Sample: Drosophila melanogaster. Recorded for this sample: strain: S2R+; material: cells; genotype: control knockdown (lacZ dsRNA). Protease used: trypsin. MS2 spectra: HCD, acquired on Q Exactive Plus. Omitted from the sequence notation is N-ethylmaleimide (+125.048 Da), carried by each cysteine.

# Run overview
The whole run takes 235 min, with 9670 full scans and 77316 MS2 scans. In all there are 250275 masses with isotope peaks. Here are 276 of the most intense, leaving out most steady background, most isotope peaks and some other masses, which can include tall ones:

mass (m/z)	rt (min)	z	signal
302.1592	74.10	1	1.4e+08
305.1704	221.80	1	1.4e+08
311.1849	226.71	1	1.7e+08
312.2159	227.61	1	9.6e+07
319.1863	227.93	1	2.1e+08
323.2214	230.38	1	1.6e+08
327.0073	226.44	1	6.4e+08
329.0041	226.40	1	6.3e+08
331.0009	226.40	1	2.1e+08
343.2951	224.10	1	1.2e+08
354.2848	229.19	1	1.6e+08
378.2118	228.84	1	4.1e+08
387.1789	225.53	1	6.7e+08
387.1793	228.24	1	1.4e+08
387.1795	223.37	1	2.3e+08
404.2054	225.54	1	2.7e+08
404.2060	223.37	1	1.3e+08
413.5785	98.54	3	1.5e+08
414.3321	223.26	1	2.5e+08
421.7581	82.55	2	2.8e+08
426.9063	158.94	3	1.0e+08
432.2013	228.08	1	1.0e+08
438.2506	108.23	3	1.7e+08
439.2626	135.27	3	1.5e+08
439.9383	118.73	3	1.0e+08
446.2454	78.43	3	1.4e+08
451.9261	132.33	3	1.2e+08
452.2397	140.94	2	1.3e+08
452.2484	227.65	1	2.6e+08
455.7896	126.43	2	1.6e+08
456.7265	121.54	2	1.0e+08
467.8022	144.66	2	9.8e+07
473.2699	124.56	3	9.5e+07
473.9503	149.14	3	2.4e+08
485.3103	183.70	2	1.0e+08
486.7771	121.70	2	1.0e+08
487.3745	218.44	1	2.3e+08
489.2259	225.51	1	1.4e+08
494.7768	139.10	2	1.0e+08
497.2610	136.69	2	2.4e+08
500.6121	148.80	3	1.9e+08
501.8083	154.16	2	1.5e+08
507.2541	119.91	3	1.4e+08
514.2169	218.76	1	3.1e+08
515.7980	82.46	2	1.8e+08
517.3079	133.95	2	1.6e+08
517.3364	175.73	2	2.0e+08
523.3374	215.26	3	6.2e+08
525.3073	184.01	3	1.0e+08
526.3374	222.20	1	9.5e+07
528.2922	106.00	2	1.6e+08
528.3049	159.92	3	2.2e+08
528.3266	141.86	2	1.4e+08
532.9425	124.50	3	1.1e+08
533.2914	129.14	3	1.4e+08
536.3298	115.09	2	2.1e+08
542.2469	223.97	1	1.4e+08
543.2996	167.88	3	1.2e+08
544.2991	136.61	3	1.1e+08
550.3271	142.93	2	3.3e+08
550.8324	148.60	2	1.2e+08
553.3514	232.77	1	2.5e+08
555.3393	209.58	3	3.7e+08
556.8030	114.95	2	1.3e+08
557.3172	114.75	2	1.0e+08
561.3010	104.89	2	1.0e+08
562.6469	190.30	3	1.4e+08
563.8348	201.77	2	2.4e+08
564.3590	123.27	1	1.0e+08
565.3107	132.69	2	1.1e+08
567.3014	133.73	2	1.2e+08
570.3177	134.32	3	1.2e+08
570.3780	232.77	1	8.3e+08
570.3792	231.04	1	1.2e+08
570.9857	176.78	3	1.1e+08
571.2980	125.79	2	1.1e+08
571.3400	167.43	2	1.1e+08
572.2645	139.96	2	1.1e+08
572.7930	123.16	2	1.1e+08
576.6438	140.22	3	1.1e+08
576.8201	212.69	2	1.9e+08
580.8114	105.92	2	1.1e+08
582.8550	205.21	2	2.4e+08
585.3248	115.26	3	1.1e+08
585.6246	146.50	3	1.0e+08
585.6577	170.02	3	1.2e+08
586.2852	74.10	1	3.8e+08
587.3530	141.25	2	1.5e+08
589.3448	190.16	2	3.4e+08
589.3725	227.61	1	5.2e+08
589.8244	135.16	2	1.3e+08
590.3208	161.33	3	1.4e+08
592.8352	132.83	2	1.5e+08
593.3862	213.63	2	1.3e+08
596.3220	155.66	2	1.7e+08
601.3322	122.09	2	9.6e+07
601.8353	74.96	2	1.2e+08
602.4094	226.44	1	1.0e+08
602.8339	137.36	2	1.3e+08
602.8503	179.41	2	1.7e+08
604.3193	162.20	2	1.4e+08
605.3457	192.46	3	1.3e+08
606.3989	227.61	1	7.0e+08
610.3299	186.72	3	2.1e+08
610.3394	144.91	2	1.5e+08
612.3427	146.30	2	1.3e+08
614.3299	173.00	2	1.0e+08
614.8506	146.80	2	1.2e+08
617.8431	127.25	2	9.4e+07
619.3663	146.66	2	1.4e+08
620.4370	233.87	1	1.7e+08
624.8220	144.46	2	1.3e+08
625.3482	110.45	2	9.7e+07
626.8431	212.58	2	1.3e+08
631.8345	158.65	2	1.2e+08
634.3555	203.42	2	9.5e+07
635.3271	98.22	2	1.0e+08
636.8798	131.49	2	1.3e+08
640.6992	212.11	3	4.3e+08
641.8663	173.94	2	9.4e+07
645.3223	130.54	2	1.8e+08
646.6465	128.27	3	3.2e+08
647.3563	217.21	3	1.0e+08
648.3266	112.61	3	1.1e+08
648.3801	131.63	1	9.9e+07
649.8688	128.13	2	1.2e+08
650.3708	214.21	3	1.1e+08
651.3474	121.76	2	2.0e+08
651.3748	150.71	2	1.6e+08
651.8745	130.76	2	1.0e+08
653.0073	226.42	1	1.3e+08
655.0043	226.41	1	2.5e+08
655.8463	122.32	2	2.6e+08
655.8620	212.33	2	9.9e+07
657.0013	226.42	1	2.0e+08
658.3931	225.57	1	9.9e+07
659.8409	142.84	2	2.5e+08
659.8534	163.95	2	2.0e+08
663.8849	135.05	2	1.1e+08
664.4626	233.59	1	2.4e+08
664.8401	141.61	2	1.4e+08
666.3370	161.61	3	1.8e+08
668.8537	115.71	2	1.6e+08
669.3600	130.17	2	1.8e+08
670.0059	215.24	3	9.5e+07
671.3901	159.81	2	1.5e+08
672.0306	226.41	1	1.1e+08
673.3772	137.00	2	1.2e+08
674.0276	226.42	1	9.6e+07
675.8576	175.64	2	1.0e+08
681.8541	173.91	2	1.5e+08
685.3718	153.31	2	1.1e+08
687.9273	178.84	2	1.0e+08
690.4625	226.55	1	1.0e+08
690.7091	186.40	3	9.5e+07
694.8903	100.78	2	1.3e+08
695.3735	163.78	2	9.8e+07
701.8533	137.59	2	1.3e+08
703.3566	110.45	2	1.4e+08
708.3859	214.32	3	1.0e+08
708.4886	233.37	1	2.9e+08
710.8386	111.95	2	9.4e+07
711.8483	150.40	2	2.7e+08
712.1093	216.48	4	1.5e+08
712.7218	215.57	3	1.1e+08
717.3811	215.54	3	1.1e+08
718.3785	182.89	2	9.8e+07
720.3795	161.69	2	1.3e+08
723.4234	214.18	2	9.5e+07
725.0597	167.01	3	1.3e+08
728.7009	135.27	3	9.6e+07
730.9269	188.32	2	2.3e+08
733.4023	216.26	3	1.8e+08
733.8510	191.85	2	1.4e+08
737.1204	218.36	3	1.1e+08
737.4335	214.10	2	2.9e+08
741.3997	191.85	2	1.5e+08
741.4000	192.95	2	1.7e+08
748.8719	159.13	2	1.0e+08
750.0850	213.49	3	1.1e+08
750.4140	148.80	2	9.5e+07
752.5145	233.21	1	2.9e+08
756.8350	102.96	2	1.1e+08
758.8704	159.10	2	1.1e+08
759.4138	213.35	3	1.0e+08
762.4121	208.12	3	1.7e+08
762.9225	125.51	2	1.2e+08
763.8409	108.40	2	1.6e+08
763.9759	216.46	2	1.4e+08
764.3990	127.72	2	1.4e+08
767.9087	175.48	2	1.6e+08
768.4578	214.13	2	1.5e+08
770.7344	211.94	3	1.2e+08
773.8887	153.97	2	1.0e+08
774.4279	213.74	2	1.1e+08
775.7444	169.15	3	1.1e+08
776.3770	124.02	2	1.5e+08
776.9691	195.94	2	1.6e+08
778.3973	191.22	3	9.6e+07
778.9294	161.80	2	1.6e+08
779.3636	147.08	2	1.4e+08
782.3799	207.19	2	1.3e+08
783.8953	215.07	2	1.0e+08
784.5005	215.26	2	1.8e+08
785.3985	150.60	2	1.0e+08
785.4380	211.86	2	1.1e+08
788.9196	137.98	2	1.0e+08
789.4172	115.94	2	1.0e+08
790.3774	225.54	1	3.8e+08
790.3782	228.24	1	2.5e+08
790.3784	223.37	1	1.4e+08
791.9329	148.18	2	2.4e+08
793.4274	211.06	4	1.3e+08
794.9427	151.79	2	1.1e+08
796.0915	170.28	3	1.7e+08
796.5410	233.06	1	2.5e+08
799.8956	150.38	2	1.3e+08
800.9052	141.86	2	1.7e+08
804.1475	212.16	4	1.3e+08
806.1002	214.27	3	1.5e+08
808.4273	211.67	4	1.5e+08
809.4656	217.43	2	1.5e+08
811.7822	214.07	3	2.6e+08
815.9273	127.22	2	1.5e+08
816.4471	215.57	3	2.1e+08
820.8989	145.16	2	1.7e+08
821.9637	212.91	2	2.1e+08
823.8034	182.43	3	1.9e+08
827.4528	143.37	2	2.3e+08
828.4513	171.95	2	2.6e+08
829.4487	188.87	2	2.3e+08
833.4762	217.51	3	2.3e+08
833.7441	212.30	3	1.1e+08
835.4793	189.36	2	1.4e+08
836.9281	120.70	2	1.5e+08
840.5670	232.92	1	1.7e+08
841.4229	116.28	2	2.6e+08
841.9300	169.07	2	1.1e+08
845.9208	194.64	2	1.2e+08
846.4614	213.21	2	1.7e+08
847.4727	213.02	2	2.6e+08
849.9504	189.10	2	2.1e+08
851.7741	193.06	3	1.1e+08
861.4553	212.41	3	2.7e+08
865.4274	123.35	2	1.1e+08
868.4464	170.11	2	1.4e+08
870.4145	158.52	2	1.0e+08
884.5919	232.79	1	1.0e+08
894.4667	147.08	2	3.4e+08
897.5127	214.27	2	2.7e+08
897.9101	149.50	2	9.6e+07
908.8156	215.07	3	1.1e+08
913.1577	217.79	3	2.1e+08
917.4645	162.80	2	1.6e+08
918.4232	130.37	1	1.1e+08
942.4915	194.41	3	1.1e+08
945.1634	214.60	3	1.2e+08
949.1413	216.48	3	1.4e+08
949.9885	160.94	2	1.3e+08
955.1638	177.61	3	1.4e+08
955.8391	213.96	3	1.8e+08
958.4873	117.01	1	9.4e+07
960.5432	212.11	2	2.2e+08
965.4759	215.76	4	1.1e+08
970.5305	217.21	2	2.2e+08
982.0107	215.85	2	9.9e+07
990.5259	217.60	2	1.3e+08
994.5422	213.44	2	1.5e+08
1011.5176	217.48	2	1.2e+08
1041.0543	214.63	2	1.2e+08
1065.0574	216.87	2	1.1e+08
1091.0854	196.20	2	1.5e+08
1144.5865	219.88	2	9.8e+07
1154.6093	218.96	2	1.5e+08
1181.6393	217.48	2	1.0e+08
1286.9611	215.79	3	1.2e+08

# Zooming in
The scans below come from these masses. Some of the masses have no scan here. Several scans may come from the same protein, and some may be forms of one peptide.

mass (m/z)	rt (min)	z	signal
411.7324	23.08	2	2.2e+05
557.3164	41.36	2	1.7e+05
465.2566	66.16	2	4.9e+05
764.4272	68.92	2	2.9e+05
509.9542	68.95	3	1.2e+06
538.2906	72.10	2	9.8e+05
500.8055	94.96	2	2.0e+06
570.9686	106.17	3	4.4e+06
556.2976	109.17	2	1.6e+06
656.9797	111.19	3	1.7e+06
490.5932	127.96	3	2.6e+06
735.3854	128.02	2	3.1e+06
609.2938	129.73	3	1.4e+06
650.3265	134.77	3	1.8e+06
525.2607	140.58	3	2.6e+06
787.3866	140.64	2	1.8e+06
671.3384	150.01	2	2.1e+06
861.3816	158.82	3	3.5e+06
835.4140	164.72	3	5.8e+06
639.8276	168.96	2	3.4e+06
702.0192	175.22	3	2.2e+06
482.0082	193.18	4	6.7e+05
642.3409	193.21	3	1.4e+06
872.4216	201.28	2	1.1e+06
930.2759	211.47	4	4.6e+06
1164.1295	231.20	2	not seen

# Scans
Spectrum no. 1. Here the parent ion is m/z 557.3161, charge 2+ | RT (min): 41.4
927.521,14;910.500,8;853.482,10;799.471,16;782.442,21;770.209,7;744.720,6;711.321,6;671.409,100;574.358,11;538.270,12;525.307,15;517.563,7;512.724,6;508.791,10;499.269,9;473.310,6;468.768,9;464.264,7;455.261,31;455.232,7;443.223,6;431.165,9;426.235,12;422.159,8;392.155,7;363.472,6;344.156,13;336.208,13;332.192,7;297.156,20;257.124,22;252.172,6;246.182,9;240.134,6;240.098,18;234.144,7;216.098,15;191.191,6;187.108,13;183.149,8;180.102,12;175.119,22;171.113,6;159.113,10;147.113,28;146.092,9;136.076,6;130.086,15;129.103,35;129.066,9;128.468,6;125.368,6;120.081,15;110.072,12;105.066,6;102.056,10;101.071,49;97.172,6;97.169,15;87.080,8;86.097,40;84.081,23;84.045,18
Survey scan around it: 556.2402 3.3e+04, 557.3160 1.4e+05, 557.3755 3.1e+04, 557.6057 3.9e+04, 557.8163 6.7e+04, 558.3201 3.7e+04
Annotated peaks: y_1 at 147.11, y_2 at 246.18, y_4 at 473.31, y_5 at 574.36, y_6 at 671.41, y_6++ at 336.21, y_7 at 799.47, y_8 at 927.52, y_8++ at 464.26, b_2 at 187.11, b_4 at 443.22, y_1-H2O at 129.10, y_1-NH3 at 130.09, y_7-NH3 at 782.44, y_8-NH3 at 910.50, y_8-H2O++ at 455.26, y_9-NH3++ at 499.27, b_3-H2O at 297.16, a_2 at 159.11, internal SQQ at 344.16, internal PTQV at 426.24, internal PTQVV at 525.31, imm Q-NH3 at 84.05, imm K-NH3 at 84.08, imm Q at 101.07
ID: VSQQPTQVVK (99%)
Protein: IP13783p (Dmel\CG6511, Q9VSP0)

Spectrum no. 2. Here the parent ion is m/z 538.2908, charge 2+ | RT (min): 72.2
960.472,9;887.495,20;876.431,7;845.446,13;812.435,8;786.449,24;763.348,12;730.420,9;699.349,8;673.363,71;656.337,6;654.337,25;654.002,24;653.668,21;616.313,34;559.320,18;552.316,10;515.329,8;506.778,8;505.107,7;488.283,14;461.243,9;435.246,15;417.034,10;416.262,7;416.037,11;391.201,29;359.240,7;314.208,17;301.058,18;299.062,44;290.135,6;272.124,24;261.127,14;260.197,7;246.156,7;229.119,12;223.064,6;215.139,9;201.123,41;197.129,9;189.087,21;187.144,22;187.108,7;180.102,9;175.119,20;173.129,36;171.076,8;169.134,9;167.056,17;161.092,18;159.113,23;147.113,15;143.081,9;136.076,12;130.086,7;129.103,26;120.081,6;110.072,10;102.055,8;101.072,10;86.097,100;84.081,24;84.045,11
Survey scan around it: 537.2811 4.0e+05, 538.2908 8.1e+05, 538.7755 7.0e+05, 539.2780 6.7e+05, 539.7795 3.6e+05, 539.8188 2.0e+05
Annotated peaks: y_1 at 175.12, y_2 at 246.16, y_3 at 359.24, y_4 at 488.28, y_5 at 559.32, y_6 at 673.36, y_7 at 786.45, y_8 at 887.50, b_2 at 189.09, b_3 at 290.14, y_6-NH3 at 656.34, y_8-H2O++ at 435.25, b_2-H2O at 171.08, b_3-H2O at 272.12, a_2 at 161.09, imm E-H2O at 84.05, imm L/I at 86.10, imm E at 102.06
ID: TSTINAELAR (99%)
Protein: DNA-directed RNA polymerase subunit (CG17209-RC, I0EZ84)

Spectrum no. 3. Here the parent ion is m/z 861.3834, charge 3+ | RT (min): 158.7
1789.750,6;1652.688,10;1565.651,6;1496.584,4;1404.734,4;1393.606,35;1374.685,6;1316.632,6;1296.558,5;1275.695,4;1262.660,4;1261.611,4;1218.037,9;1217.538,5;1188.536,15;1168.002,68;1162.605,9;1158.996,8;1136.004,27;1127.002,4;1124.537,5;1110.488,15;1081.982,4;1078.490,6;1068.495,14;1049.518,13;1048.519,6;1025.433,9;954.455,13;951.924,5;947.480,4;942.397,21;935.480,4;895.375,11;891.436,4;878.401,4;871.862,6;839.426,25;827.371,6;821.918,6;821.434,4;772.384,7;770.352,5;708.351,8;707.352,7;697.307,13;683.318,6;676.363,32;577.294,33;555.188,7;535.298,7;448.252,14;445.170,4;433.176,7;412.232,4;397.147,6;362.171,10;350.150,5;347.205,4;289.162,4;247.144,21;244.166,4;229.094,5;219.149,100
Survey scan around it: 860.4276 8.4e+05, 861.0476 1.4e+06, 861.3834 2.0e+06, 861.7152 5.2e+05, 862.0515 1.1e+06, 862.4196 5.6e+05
Annotated peaks: no assignments
ID: no confident match

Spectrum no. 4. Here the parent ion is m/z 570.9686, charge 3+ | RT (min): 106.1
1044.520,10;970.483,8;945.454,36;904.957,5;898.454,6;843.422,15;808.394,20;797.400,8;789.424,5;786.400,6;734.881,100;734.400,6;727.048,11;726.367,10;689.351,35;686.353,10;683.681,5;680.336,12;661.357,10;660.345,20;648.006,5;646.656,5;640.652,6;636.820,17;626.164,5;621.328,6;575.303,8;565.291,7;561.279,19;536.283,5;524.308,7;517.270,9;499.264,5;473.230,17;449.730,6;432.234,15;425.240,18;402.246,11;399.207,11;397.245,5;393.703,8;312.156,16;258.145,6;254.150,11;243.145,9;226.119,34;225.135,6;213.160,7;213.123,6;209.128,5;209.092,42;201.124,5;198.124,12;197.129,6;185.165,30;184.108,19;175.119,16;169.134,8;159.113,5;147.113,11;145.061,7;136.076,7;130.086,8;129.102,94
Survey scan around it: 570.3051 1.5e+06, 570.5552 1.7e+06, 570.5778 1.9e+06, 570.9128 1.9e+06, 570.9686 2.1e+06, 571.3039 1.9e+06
Annotated peaks: y_1 at 175.12, y_3 at 402.25, y_4 at 517.27, y_5 at 680.34, y_6 at 808.39, y_7 at 945.45, y_7++ at 473.23, y_8 at 1044.52, y_10++ at 636.82, y_11++ at 686.35, y_12++ at 734.88, b_2 at 243.15, y_4-H2O at 499.26, y_12-NH3++ at 726.37, b_2-H2O at 225.14, b_2-NH3 at 226.12, b_5-H2O at 536.28, prec-NH3+++ at 565.29, internal PVD at 312.16, internal PVDL at 425.24, internal PVDLV at 524.31, imm Y at 136.08
ID: NKPVDLVHQYDNLR (99%)
Protein: DNA-directed RNA polymerase subunit (CG17209-RC, I0EZ84)

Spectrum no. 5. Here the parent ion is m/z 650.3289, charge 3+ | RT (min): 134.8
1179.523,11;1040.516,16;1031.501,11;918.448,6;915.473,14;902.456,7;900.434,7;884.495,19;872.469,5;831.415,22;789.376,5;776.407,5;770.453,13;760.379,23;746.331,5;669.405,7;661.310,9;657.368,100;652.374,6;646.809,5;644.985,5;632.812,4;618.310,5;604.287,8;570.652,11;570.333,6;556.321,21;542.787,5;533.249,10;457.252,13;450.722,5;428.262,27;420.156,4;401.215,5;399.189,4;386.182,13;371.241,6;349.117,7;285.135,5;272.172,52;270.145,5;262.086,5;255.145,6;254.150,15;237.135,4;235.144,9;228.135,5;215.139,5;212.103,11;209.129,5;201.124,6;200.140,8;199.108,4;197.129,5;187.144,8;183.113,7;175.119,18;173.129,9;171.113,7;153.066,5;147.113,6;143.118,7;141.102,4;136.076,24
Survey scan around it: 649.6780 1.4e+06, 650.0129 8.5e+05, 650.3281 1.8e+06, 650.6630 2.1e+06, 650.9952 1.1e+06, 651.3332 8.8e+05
Annotated peaks: y_1 at 175.12, y_2 at 272.17, y_3 at 371.24, y_4 at 428.26, y_5 at 556.32, y_6 at 657.37, y_7 at 770.45, y_8 at 884.50, b_3 at 386.18, b_4 at 533.25, b_5 at 604.29, b_6 at 661.31, b_7 at 760.38, b_8 at 831.42, b_9 at 918.45, b_11 at 1179.52, b_12++ at 646.81, y_2-NH3 at 255.15, b_9-H2O at 900.43, b_9-H2O++ at 450.72, internal VA-CO at 143.12, internal VA at 171.11, internal IT-CO at 187.14, internal VP at 197.13, internal NI-CO at 200.14, internal IT at 215.14, internal NI at 228.14, internal GVP at 254.15, internal M[+15.9949]N at 262.09, internal FH at 285.14, internal SM[+15.9949]N at 349.12, internal ASM[+15.9949]N at 420.16
ID: TFHFAGVASM[+15.9949]NITQGVPR (99%)
Protein: DNA-directed RNA polymerase subunit (CG17209-RC, I0EZ84)

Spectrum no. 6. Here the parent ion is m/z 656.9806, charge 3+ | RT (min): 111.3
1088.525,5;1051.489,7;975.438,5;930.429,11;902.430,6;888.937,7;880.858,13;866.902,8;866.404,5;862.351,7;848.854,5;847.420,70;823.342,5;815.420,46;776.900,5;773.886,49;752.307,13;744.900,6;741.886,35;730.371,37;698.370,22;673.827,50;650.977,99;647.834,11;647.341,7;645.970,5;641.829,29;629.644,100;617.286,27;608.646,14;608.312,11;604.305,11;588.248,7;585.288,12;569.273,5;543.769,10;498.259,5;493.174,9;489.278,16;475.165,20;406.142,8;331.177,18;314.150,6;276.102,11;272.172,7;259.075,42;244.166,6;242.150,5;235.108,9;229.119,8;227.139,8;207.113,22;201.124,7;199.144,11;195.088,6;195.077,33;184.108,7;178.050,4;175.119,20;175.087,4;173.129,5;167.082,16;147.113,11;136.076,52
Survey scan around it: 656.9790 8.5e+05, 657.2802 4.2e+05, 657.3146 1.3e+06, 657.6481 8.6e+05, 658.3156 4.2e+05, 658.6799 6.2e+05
Annotated peaks: y_1 at 175.12, y_4 at 489.28, y_5 at 604.31, y_8 at 930.43, y_9++ at 543.77, y_10++ at 617.29, y_11++ at 673.83, y_12++ at 730.37, y_13++ at 773.89, y_14++ at 847.42, b_2 at 276.10, y_10-CH4SO++ at 585.29, y_11-CH4SO++ at 641.83, y_12-CH4SO++ at 698.37, y_13-CH4SO++ at 741.89, y_14-CH4SO++ at 815.42, b_2-NH3 at 259.08, b_3-NH3 at 406.14, b_4-NH3 at 493.17, prec-H2O+++ at 650.98, internal SL-CO at 173.13, internal SL at 201.12, internal FS-CO at 207.11, internal FS at 235.11
ID: QM[+15.9949]FSLLM[+15.9949]RPNDDSQVR (99%)
Protein: DNA-directed RNA polymerase subunit (CG17209-RC, I0EZ84)

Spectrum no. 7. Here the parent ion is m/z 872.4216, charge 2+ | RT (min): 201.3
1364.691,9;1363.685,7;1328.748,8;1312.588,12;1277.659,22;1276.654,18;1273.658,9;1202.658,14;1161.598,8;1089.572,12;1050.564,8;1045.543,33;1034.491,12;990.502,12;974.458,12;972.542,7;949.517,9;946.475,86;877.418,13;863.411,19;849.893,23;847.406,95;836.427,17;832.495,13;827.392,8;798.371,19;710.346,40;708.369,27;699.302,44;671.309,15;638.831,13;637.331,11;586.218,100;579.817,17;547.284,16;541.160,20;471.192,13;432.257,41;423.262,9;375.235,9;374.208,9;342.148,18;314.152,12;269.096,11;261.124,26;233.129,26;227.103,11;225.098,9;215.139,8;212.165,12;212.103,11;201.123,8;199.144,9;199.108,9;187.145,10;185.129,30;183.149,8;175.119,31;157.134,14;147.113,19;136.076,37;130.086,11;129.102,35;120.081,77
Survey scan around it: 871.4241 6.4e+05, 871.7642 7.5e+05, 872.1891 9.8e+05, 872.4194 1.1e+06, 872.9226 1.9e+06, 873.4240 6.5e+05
Annotated peaks: y_1 at 175.12, y_3 at 375.24, y_4 at 432.26, y_5 at 547.28, y_6 at 710.35, y_7 at 847.41, y_8 at 946.48, y_9 at 1045.54, y_10++ at 579.82, y_11 at 1273.66, y_11++ at 637.33, b_2 at 342.15, b_3 at 471.19, b_4 at 586.22, b_5 at 699.30, b_6 at 798.37, b_8 at 1034.49, b_10 at 1312.59, a_2 at 314.15, a_5 at 671.31, prec-H2O++ at 863.41, internal VV at 199.14, internal TV at 201.12, imm Y at 136.08
ID: CLEDLVVHYDGTVR (99%)
Protein: DNA-directed RNA polymerase subunit (CG17209-RC, I0EZ84)
Probably co-isolated: KDGSPNIDFFQSPETLQGFESIR [z=3] - y_6 at 708.37, b_8 at 827.39, y_7 at 836.43, y_8 at 949.52, b_9 at 974.46, y_9 at 1050.56, y_11 at 1276.65, y_12 at 1363.69

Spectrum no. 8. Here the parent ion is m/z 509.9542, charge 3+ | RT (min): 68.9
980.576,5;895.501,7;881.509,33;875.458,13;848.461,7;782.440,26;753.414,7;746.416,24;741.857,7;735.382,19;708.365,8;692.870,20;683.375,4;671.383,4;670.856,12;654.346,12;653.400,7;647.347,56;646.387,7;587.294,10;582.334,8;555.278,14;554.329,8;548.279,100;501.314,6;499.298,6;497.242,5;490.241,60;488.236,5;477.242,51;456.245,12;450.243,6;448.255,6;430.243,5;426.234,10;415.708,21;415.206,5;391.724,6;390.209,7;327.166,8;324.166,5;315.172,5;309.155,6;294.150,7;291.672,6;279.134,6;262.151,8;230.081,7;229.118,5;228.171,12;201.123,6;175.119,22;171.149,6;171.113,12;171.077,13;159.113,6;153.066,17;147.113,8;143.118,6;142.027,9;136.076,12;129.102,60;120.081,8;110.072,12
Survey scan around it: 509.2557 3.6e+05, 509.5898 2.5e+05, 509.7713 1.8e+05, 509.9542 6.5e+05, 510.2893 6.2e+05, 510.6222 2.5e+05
Annotated peaks: y_1 at 175.12, y_2 at 262.15, y_3 at 390.21, y_4 at 477.24, y_5 at 548.28, y_6 at 647.35, y_7 at 746.42, y_8 at 875.46, b_2 at 228.17, b_5 at 554.33, b_6 at 653.40, b_7 at 782.44, b_7++ at 391.72, b_8 at 881.51, b_9 at 980.58, y_6-H2O++ at 315.17, internal VA-CO at 143.12, internal VA at 171.11, internal VE-CO at 201.12, internal VE at 229.12, internal PTQ-H2O at 309.16, internal PTQ at 327.17, internal PTQV at 426.23, internal QVEV at 456.25, internal PTQVE at 555.28, internal PTQVEV at 654.35
ID: VKPTQVEVVASQSR (99%)
Protein: DNA-directed RNA polymerase subunit (CG17209-RC, I0EZ84)

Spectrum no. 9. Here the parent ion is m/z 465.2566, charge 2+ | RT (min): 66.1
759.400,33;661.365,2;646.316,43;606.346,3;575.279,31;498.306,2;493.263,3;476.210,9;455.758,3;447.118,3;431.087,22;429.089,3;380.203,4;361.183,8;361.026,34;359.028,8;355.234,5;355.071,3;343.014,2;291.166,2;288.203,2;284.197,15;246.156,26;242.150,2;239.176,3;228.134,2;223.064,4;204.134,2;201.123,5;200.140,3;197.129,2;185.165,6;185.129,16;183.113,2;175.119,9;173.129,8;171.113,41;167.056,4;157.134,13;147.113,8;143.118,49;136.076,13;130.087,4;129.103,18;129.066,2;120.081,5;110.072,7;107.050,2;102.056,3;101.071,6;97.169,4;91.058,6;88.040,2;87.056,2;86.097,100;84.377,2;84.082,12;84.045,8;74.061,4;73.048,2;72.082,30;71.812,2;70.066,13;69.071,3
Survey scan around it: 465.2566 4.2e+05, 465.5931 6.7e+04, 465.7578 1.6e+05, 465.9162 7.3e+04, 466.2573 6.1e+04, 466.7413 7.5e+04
Annotated peaks: y_1 at 175.12, y_2 at 246.16, y_3 at 361.18, y_4 at 476.21, y_5 at 575.28, y_6 at 646.32, y_7 at 759.40, y_7++ at 380.20, b_2 at 171.11, b_3 at 284.20, b_4 at 355.23, a_2 at 143.12, internal IA-CO at 157.13, internal IA at 185.13, imm V at 72.08, imm L/I at 86.10, imm D at 88.04
ID: AVIAVDDAR (99%)
Protein: DNA-directed RNA polymerase subunit (CG17209-RC, I0EZ84)

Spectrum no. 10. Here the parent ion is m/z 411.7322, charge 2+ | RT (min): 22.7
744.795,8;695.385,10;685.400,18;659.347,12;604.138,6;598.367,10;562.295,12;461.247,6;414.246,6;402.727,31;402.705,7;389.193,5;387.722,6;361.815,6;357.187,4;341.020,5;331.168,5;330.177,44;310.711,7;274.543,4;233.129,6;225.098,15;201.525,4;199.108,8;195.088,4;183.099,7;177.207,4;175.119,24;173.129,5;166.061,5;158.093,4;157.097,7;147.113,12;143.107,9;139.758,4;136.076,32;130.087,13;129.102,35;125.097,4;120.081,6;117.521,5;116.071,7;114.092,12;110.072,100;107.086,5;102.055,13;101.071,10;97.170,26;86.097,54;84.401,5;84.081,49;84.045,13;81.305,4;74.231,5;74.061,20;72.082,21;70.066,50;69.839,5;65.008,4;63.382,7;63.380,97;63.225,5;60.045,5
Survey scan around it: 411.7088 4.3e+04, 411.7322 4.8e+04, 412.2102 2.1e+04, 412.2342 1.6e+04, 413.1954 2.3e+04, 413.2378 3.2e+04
Annotated peaks: y_1 at 175.12, y_4 at 414.25, y_6 at 598.37, y_7 at 685.40, b_2 at 225.10, y_1-NH3 at 158.09, prec-H2O++ at 402.73, imm S at 60.05, imm P at 70.07, imm L/I at 86.10, imm H at 110.07
ID: HSAIPAAR (95%)
Protein: DNA-directed RNA polymerase subunit (CG17209-RC, I0EZ84)

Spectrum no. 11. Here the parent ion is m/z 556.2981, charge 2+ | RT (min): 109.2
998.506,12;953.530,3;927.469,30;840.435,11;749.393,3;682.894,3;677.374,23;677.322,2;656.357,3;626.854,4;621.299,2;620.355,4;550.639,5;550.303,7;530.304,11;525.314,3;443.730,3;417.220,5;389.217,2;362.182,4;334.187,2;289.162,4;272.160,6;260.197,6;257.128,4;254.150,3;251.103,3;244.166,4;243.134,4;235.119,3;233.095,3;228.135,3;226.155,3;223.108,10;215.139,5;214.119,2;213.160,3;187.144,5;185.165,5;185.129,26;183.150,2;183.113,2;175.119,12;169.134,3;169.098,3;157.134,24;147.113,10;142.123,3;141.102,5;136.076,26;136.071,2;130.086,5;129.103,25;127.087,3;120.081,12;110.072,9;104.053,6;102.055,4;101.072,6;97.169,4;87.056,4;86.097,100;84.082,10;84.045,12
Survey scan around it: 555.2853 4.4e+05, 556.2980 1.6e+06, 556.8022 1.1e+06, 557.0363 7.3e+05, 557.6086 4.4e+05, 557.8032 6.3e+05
Annotated peaks: y_1 at 175.12, y_2 at 289.16, y_3 at 417.22, y_4 at 530.30, y_5 at 677.37, y_6 at 840.44, y_7 at 927.47, y_8 at 998.51, b_2 at 185.13, b_3 at 272.16, b_3-H2O at 254.15, a_2 at 157.13, a_3 at 244.17, internal SY-CO at 223.11, internal SY at 251.10, internal FLQ at 389.22, imm Q-NH3 at 84.05, imm L/I at 86.10, imm N at 87.06, imm Q at 101.07, imm F at 120.08, imm Y at 136.08
ID: IASYFLQNR (99%)
Protein: DNA-directed RNA polymerase subunit (CG17209-RC, I0EZ84)

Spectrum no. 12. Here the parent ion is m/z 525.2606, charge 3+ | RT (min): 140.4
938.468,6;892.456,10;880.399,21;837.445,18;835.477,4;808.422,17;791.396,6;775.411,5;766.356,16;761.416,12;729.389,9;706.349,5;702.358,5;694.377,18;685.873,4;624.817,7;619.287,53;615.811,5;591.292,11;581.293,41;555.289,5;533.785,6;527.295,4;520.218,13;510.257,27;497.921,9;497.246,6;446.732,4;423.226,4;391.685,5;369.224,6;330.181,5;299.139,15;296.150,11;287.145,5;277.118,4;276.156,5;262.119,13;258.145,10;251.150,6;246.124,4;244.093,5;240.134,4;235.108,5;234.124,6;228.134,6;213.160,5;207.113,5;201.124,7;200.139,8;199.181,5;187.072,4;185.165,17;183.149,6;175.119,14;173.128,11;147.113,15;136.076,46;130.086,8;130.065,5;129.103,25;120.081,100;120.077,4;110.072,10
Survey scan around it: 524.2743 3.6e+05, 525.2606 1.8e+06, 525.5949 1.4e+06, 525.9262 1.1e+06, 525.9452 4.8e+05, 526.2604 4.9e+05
Annotated peaks: y_1 at 147.11, y_2 at 276.16, y_3 at 423.23, y_4 at 510.26, y_5 at 581.29, y_6 at 694.38, y_7 at 808.42, b_4 at 520.22, b_5 at 619.29, b_6 at 766.36, b_7 at 880.40, b_8++ at 497.25, y_1-H2O at 129.10, y_1-NH3 at 130.09, y_2-H2O at 258.15, y_7-NH3 at 791.40, y_8-NH3 at 938.47, b_5-CH4SO at 555.29, b_6-CH4SO at 702.36, a_5 at 591.29, internal NL-CO at 200.14, internal SF-CO at 207.11, internal NL at 228.13, internal FN-CO at 234.12, internal SF at 235.11, internal FN at 262.12, internal FE at 277.12, imm F at 120.08
ID: M[+15.9949]RESVFNLASFEK (99%)
Protein: DNA-directed RNA polymerase subunit (CG17209-RC, I0EZ84)

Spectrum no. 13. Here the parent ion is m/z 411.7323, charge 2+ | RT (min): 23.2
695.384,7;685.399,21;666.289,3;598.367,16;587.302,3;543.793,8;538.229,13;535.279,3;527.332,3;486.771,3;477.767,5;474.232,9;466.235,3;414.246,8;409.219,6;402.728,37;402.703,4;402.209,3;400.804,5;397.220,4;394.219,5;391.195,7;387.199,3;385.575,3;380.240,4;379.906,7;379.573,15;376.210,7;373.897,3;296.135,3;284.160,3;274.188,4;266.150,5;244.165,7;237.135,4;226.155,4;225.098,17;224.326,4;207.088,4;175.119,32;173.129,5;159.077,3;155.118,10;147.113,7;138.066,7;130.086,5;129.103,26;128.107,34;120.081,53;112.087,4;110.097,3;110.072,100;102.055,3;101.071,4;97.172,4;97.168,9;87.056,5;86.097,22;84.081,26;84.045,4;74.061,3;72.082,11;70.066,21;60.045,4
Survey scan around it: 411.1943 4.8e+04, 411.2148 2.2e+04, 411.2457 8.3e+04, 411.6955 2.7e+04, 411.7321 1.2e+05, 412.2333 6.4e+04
The same precursor as scan 10 and at about the same time. Recurring here: that scan's b_2, y_1, y_4, y_6 and y_7.
Annotated peaks: y_1 at 175.12, y_4 at 414.25, y_5 at 527.33, y_6 at 598.37, y_7 at 685.40, b_2 at 225.10, b_3 at 296.14, b_4 at 409.22, y_4-NH3 at 397.22, b_2-H2O at 207.09, prec-H2O++ at 402.73, internal SA at 159.08, imm S at 60.05, imm P at 70.07, imm L/I at 86.10, imm H at 110.07, imm R-NH3 at 112.09
ID: HSAIPAAR (99%)
Protein: DNA-directed RNA polymerase subunit (CG17209-RC, I0EZ84)

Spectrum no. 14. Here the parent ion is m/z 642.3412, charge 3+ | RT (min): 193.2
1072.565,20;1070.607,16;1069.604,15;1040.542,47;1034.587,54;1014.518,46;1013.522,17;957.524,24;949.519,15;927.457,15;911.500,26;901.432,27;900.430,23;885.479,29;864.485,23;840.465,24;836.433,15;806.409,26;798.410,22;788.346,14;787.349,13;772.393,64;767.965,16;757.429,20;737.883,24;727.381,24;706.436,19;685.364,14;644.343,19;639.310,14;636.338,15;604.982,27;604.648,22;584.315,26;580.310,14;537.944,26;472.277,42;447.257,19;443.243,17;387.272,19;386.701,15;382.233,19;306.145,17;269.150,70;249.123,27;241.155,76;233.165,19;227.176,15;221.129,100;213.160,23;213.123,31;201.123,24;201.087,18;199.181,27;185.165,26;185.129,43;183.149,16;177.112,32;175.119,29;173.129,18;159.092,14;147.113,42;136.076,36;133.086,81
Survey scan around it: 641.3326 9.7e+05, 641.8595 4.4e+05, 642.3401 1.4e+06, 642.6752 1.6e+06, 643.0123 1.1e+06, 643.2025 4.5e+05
Annotated peaks: y_1 at 147.11, y_4 at 447.26, y_5 at 584.32, y_6 at 685.36, y_7 at 772.39, y_7++ at 386.70, y_8 at 885.48, y_8++ at 443.24, y_9 at 1014.52, y_13++ at 737.88, y_14++ at 806.41, y_14+++ at 537.94, y_16+++ at 604.65, b_2 at 201.12, b_5 at 580.31, b_6 at 727.38, b_7 at 840.47, b_8 at 911.50, b_9 at 1040.54, a_2 at 173.13, prec-H2O+++ at 636.34, y_16+++ isotope at 604.98
ID: ISLHEFLAELSTHTAQK (99%)
Protein: IP13783p (Dmel\CG6511, Q9VSP0)

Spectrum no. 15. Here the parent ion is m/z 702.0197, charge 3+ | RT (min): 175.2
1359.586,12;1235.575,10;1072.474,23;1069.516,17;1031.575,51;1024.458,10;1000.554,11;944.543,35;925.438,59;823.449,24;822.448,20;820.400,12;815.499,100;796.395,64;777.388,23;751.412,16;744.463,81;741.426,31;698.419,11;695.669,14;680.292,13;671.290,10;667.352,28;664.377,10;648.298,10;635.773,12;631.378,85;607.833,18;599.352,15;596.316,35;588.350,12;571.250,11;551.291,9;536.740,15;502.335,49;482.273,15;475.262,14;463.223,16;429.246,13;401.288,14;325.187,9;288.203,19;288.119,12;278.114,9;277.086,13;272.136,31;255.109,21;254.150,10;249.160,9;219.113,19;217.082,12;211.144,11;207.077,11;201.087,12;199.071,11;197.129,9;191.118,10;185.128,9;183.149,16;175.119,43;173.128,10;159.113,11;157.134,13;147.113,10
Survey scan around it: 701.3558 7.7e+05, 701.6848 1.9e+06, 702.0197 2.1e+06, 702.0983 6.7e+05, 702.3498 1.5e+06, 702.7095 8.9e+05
Annotated peaks: y_1 at 175.12, y_2 at 288.20, y_3 at 401.29, y_4 at 502.34, y_5 at 631.38, y_6 at 744.46, y_7 at 815.50, y_8 at 944.54, y_9 at 1031.58, b_2 at 272.14, b_4 at 482.27, b_5 at 596.32, b_6 at 667.35, b_7 at 796.40, b_8 at 925.44, b_8++ at 463.22, b_9 at 1072.47, b_9++ at 536.74, b_12 at 1359.59, b_12++ at 680.29, b_2-NH3 at 255.11, b_10-H2O++ at 571.25, b_11-H2O++ at 635.77, b_12-H2O++ at 671.29, internal AL-CO at 157.13, internal PL-CO at 183.15, internal AL at 185.13, internal SE-H2O at 199.07, internal AE at 201.09, internal PL at 211.14, internal SE at 217.08, internal EM[+15.9949] at 277.09, internal SEA at 288.12, internal PLN at 325.19
ID: DRPLNAEEM[+15.9949]SEALETLLR isolated at M+1 (99%)
Protein: DNA-directed RNA polymerase subunit (CG17209-RC, I0EZ84)

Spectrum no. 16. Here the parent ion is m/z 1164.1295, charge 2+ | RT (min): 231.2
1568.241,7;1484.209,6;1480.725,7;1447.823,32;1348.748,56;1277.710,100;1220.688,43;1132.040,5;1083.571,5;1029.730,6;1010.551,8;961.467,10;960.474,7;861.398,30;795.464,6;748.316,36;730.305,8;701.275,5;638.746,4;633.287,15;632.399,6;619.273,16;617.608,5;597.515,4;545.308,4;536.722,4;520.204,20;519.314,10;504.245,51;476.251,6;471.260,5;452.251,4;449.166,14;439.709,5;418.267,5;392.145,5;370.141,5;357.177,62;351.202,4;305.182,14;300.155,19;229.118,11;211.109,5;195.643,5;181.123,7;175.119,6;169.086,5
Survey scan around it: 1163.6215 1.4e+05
Annotated peaks: no assignments
ID: unassigned

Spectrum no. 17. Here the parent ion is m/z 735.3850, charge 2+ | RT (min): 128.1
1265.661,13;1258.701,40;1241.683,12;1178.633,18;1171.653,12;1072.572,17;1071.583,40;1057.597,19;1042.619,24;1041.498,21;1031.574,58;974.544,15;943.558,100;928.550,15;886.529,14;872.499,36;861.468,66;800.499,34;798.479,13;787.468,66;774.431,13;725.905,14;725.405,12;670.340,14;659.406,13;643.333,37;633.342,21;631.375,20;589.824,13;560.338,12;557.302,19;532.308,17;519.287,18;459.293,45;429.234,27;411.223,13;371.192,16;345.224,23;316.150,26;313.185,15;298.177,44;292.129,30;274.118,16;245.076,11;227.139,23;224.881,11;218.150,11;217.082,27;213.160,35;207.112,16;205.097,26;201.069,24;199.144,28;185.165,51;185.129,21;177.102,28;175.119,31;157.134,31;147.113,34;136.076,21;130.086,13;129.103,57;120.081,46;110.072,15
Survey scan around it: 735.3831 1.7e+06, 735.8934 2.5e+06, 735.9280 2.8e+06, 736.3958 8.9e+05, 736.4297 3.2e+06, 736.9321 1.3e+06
Annotated peaks: y_1 at 147.11, y_4 at 459.29, y_5 at 560.34, y_6 at 659.41, y_7 at 774.43, y_8 at 861.47, y_9 at 974.54, y_10 at 1031.57, y_11 at 1178.63, y_11++ at 589.82, y_12 at 1265.66, y_12++ at 633.34, b_2 at 205.10, b_3 at 292.13, y_1-H2O at 129.10, y_1-NH3 at 130.09, b_3-H2O at 274.12, a_2 at 177.10, internal VTP at 298.18, internal PSK at 313.19, internal ISD at 316.15, imm F at 120.08
ID: GFSFGISDVTPSKK (99%)
Protein: DNA-directed RNA polymerase subunit (CG17209-RC, I0EZ84)

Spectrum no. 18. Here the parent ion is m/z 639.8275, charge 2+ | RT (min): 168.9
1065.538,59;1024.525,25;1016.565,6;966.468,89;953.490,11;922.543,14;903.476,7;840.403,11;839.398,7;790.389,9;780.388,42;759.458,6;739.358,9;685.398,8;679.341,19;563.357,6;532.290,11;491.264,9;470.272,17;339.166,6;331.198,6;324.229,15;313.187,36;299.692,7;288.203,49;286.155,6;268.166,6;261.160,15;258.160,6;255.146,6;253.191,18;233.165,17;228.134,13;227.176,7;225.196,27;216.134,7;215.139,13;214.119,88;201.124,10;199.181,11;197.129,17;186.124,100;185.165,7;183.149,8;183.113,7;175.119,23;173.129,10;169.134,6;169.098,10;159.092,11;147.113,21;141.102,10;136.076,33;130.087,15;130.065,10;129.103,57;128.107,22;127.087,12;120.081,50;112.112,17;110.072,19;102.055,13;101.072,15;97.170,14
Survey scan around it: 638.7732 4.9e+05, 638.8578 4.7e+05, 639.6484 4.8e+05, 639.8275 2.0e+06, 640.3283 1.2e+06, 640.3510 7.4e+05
Annotated peaks: y_1 at 175.12, y_2 at 288.20, y_5 at 679.34, y_6 at 780.39, y_7 at 966.47, y_8 at 1065.54, b_2 at 214.12, b_3 at 313.19, a_2 at 186.12, internal VW-CO at 258.16, internal VW at 286.16, imm E at 102.06, imm F at 120.08, imm W at 159.09
ID: NVVWTFEDIR (99%)
Protein: IP13783p (Dmel\CG6511, Q9VSP0)

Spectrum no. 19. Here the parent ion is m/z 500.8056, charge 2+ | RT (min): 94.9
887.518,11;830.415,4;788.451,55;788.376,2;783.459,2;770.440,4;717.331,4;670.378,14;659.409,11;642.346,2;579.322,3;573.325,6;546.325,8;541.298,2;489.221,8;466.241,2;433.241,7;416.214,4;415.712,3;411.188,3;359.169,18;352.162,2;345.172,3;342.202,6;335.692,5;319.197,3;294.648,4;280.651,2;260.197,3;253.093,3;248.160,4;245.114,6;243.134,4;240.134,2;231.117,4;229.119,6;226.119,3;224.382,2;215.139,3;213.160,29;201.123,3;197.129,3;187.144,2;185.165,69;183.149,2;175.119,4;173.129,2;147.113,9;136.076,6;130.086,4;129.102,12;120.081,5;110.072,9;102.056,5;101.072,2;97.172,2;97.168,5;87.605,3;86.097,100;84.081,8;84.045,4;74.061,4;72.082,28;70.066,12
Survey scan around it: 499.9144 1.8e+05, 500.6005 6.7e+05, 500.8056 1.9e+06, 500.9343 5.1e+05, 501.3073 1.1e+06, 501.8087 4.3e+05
Annotated peaks: y_1 at 147.11, y_2 at 248.16, y_3 at 319.20, y_4 at 433.24, y_5 at 546.33, y_6 at 659.41, y_7 at 788.45, y_8 at 887.52, b_2 at 213.16, b_3 at 342.20, y_1-H2O at 129.10, y_1-NH3 at 130.09, y_4-NH3 at 416.21, y_7-H2O at 770.44, a_2 at 185.17, internal VE-CO at 201.12, internal EI-CO at 215.14, internal VE at 229.12, internal EI at 243.13, imm V at 72.08, imm T at 74.06, imm E-H2O at 84.05, imm K-NH3 at 84.08, imm L/I at 86.10, imm E at 102.06
ID: IVEIINATK (99%)
Protein: DNA-directed RNA polymerase subunit (CG17209-RC, I0EZ84)
Probably co-isolated: HDVHVELPPSELK [z=3] - b_2 at 253.09, y_2 at 260.20, b_3 at 352.16, b_4 at 489.22, y_5 at 573.33, y_6 at 670.38, b_6 at 717.33, y_7 at 783.46, b_7 at 830.42

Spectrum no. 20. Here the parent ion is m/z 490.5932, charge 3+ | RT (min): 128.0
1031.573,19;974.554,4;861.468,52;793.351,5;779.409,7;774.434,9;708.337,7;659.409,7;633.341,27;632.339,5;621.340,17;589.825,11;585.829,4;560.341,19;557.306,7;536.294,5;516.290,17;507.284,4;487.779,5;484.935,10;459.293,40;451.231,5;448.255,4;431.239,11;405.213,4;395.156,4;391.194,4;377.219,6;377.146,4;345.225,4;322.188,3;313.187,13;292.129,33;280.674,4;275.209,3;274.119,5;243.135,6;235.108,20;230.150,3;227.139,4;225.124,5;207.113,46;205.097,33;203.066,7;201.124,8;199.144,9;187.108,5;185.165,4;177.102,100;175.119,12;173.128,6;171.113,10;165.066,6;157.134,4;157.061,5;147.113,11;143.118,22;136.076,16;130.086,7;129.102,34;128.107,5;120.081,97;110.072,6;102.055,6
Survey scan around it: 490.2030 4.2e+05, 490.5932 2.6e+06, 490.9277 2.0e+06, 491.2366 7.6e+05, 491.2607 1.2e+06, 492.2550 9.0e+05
Same neutral mass as scan 17, in a different charge state and at about the same time. Recurring here: scan 17's y_5, y_6, y_7, y_8, y_9, y_10, y_11++ and y_12++.
Annotated peaks: y_1 at 147.11, y_2 at 275.21, y_4 at 459.29, y_4++ at 230.15, y_5 at 560.34, y_5++ at 280.67, y_6 at 659.41, y_7 at 774.43, y_8 at 861.47, y_8++ at 431.24, y_9 at 974.55, y_9++ at 487.78, y_10 at 1031.57, y_10++ at 516.29, y_11++ at 589.83, y_12++ at 633.34, b_2 at 205.10, b_3 at 292.13, y_1-H2O at 129.10, y_1-NH3 at 130.09, y_10-H2O++ at 507.28, b_3-H2O at 274.12, b_8-H2O at 793.35, a_2 at 177.10, internal GI-CO at 143.12, internal GI at 171.11, internal IS-CO at 173.13, internal IS at 201.12, internal SD at 203.07, internal FS-CO at 207.11, internal FS at 235.11, internal PSK at 313.19, internal SFGI at 405.21, imm F at 120.08
ID: GFSFGISDVTPSKK (99%)
Protein: DNA-directed RNA polymerase subunit (CG17209-RC, I0EZ84)

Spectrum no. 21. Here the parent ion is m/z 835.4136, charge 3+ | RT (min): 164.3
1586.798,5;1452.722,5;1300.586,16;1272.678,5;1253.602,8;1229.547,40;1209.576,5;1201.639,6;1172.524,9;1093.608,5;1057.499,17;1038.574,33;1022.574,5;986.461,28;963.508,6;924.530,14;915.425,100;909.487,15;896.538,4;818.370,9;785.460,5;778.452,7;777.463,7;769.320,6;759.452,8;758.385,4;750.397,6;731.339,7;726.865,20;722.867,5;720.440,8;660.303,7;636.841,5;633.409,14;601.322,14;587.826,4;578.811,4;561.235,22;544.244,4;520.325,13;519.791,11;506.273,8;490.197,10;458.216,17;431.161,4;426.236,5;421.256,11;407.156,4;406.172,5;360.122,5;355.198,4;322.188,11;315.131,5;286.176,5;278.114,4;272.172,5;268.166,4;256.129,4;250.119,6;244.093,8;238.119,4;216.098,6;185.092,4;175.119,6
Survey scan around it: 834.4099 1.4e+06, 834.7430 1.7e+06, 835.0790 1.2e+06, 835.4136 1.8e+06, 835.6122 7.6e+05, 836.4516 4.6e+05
Annotated peaks: no assignments
ID: none found

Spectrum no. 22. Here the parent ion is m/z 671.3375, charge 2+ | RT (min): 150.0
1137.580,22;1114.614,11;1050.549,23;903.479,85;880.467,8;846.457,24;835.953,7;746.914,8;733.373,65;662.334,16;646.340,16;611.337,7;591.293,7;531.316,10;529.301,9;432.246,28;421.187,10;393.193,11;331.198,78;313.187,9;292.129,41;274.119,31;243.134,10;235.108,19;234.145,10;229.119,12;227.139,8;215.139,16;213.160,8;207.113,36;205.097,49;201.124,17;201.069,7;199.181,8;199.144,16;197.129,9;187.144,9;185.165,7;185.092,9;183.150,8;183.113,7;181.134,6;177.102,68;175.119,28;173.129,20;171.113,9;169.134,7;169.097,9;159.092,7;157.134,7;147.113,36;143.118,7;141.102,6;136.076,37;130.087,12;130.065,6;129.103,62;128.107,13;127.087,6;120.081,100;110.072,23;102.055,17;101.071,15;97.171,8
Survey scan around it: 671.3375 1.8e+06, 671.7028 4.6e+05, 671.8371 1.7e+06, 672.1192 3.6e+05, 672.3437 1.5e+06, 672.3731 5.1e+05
Against scan 17, this peptide measures about 128.10 Da lighter. Shared peaks include scan 17's b_2, b_3 and y_1. Moved by the same mass: that scan's y_4 to 331.20 (y_3 here), y_5 to 432.25 (y_4 here), y_6 to 531.32 (y_5 here), y_7 to 646.34 (y_6 here), y_8 to 733.37 (y_7 here).
Annotated peaks: y_1 at 147.11, y_2 at 234.15, y_3 at 331.20, y_4 at 432.25, y_5 at 531.32, y_6 at 646.34, y_7 at 733.37, y_8 at 846.46, y_9 at 903.48, y_10 at 1050.55, y_11 at 1137.58, b_2 at 205.10, b_3 at 292.13, y_1-H2O at 129.10, y_1-NH3 at 130.09, y_3-H2O at 313.19, b_3-H2O at 274.12, b_4-H2O at 421.19, b_6-H2O at 591.29, a_2 at 177.10, prec-H2O++ at 662.33, internal GI-CO at 143.12, internal GI at 171.11, internal IS-CO at 173.13, internal IS-H2O at 183.11, internal PS at 185.09, internal IS at 201.12, internal FS-CO at 207.11, internal FS at 235.11, imm F at 120.08
ID: GFSFGISDVTPSK (99%)
Protein: DNA-directed RNA polymerase subunit (CG17209-RC, I0EZ84)

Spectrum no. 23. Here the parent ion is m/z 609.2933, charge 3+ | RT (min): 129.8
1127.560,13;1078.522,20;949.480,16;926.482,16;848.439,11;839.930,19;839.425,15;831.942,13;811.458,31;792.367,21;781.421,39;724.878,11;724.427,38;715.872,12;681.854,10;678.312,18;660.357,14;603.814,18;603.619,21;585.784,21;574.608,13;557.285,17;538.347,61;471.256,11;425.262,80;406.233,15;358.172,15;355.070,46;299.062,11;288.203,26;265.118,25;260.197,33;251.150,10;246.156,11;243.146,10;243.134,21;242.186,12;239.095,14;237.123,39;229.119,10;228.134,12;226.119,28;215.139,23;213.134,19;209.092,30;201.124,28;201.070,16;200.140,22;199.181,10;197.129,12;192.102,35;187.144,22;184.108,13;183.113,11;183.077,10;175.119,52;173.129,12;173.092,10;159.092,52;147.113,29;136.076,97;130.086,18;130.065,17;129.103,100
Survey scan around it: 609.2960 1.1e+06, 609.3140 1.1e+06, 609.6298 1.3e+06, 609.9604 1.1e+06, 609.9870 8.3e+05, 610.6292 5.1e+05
Annotated peaks: y_1 at 175.12, y_2 at 288.20, y_3 at 425.26, y_3++ at 213.13, y_4 at 538.35, y_5 at 724.43, y_6 at 811.46, y_6++ at 406.23, y_7 at 926.48, y_9 at 1127.56, y_10++ at 678.31, y_12++ at 792.37, b_2 at 243.15, b_3 at 358.17, b_4 at 471.26, b_2-NH3 at 226.12, prec-NH3+++ at 603.62, imm W at 159.09
ID: NKDLCSNDSWIHIR (99%)
Protein: DNA-directed RNA polymerase subunit (CG17209-RC, I0EZ84)

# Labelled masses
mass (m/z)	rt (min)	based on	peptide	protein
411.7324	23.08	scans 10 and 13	HSAIPAAR	DNA-directed RNA polymerase subunit (I0EZ84)
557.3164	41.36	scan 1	VSQQPTQVVK	IP13783p (Q9VSP0)
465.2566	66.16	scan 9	AVIAVDDAR	DNA-directed RNA polymerase subunit (I0EZ84)
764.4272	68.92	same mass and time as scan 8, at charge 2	VKPTQVEVVASQSR	DNA-directed RNA polymerase subunit (I0EZ84)
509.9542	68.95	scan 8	VKPTQVEVVASQSR	DNA-directed RNA polymerase subunit (I0EZ84)
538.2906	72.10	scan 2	TSTINAELAR	DNA-directed RNA polymerase subunit (I0EZ84)
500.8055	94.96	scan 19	IVEIINATK	DNA-directed RNA polymerase subunit (I0EZ84)
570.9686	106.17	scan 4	NKPVDLVHQYDNLR	DNA-directed RNA polymerase subunit (I0EZ84)
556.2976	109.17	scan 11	IASYFLQNR	DNA-directed RNA polymerase subunit (I0EZ84)
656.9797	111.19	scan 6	QM[+15.9949]FSLLM[+15.9949]RPNDDSQVR	DNA-directed RNA polymerase subunit (I0EZ84)
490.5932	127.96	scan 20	GFSFGISDVTPSKK	DNA-directed RNA polymerase subunit (I0EZ84)
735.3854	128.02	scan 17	GFSFGISDVTPSKK	DNA-directed RNA polymerase subunit (I0EZ84)
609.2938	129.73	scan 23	NKDLCSNDSWIHIR	DNA-directed RNA polymerase subunit (I0EZ84)
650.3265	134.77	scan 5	TFHFAGVASM[+15.9949]NITQGVPR	DNA-directed RNA polymerase subunit (I0EZ84)
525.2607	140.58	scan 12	M[+15.9949]RESVFNLASFEK	DNA-directed RNA polymerase subunit (I0EZ84)
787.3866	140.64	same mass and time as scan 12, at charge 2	M[+15.9949]RESVFNLASFEK	DNA-directed RNA polymerase subunit (I0EZ84)
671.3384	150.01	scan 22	GFSFGISDVTPSK	DNA-directed RNA polymerase subunit (I0EZ84)
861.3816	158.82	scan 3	unassigned	-
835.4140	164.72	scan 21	unassigned	-
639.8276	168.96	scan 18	NVVWTFEDIR	IP13783p (Q9VSP0)
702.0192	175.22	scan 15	DRPLNAEEM[+15.9949]SEALETLLR isolated at M+1	DNA-directed RNA polymerase subunit (I0EZ84)
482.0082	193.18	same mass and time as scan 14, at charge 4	ISLHEFLAELSTHTAQK	IP13783p (Q9VSP0)
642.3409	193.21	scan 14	ISLHEFLAELSTHTAQK	IP13783p (Q9VSP0)
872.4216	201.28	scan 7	CLEDLVVHYDGTVR	DNA-directed RNA polymerase subunit (I0EZ84)
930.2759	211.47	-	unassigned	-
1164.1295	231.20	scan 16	unassigned	-

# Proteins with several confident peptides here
- Scans 1, 14 and 18: 3 peptides of IP13783p (Dmel\CG6511, Q9VSP0). These scans cover residues 242-251, 613-622 and 1075-1091 of its 1211 residues.
- Scans 2, 4, 5, 6, 7, 8, 9, 10, 11, 12, 13, 15, 17, 19, 20, 22 and 23: 15 peptides of DNA-directed RNA polymerase subunit (CG17209-RC, I0EZ84). These scans cover residues 625-640, 653-666, 711-733, 849-856, 903-916, 941-954, 962-979, 1071-1097, 1179-1192, 1202-1211, 1230-1238 and 1331-1343 of its 1410 residues.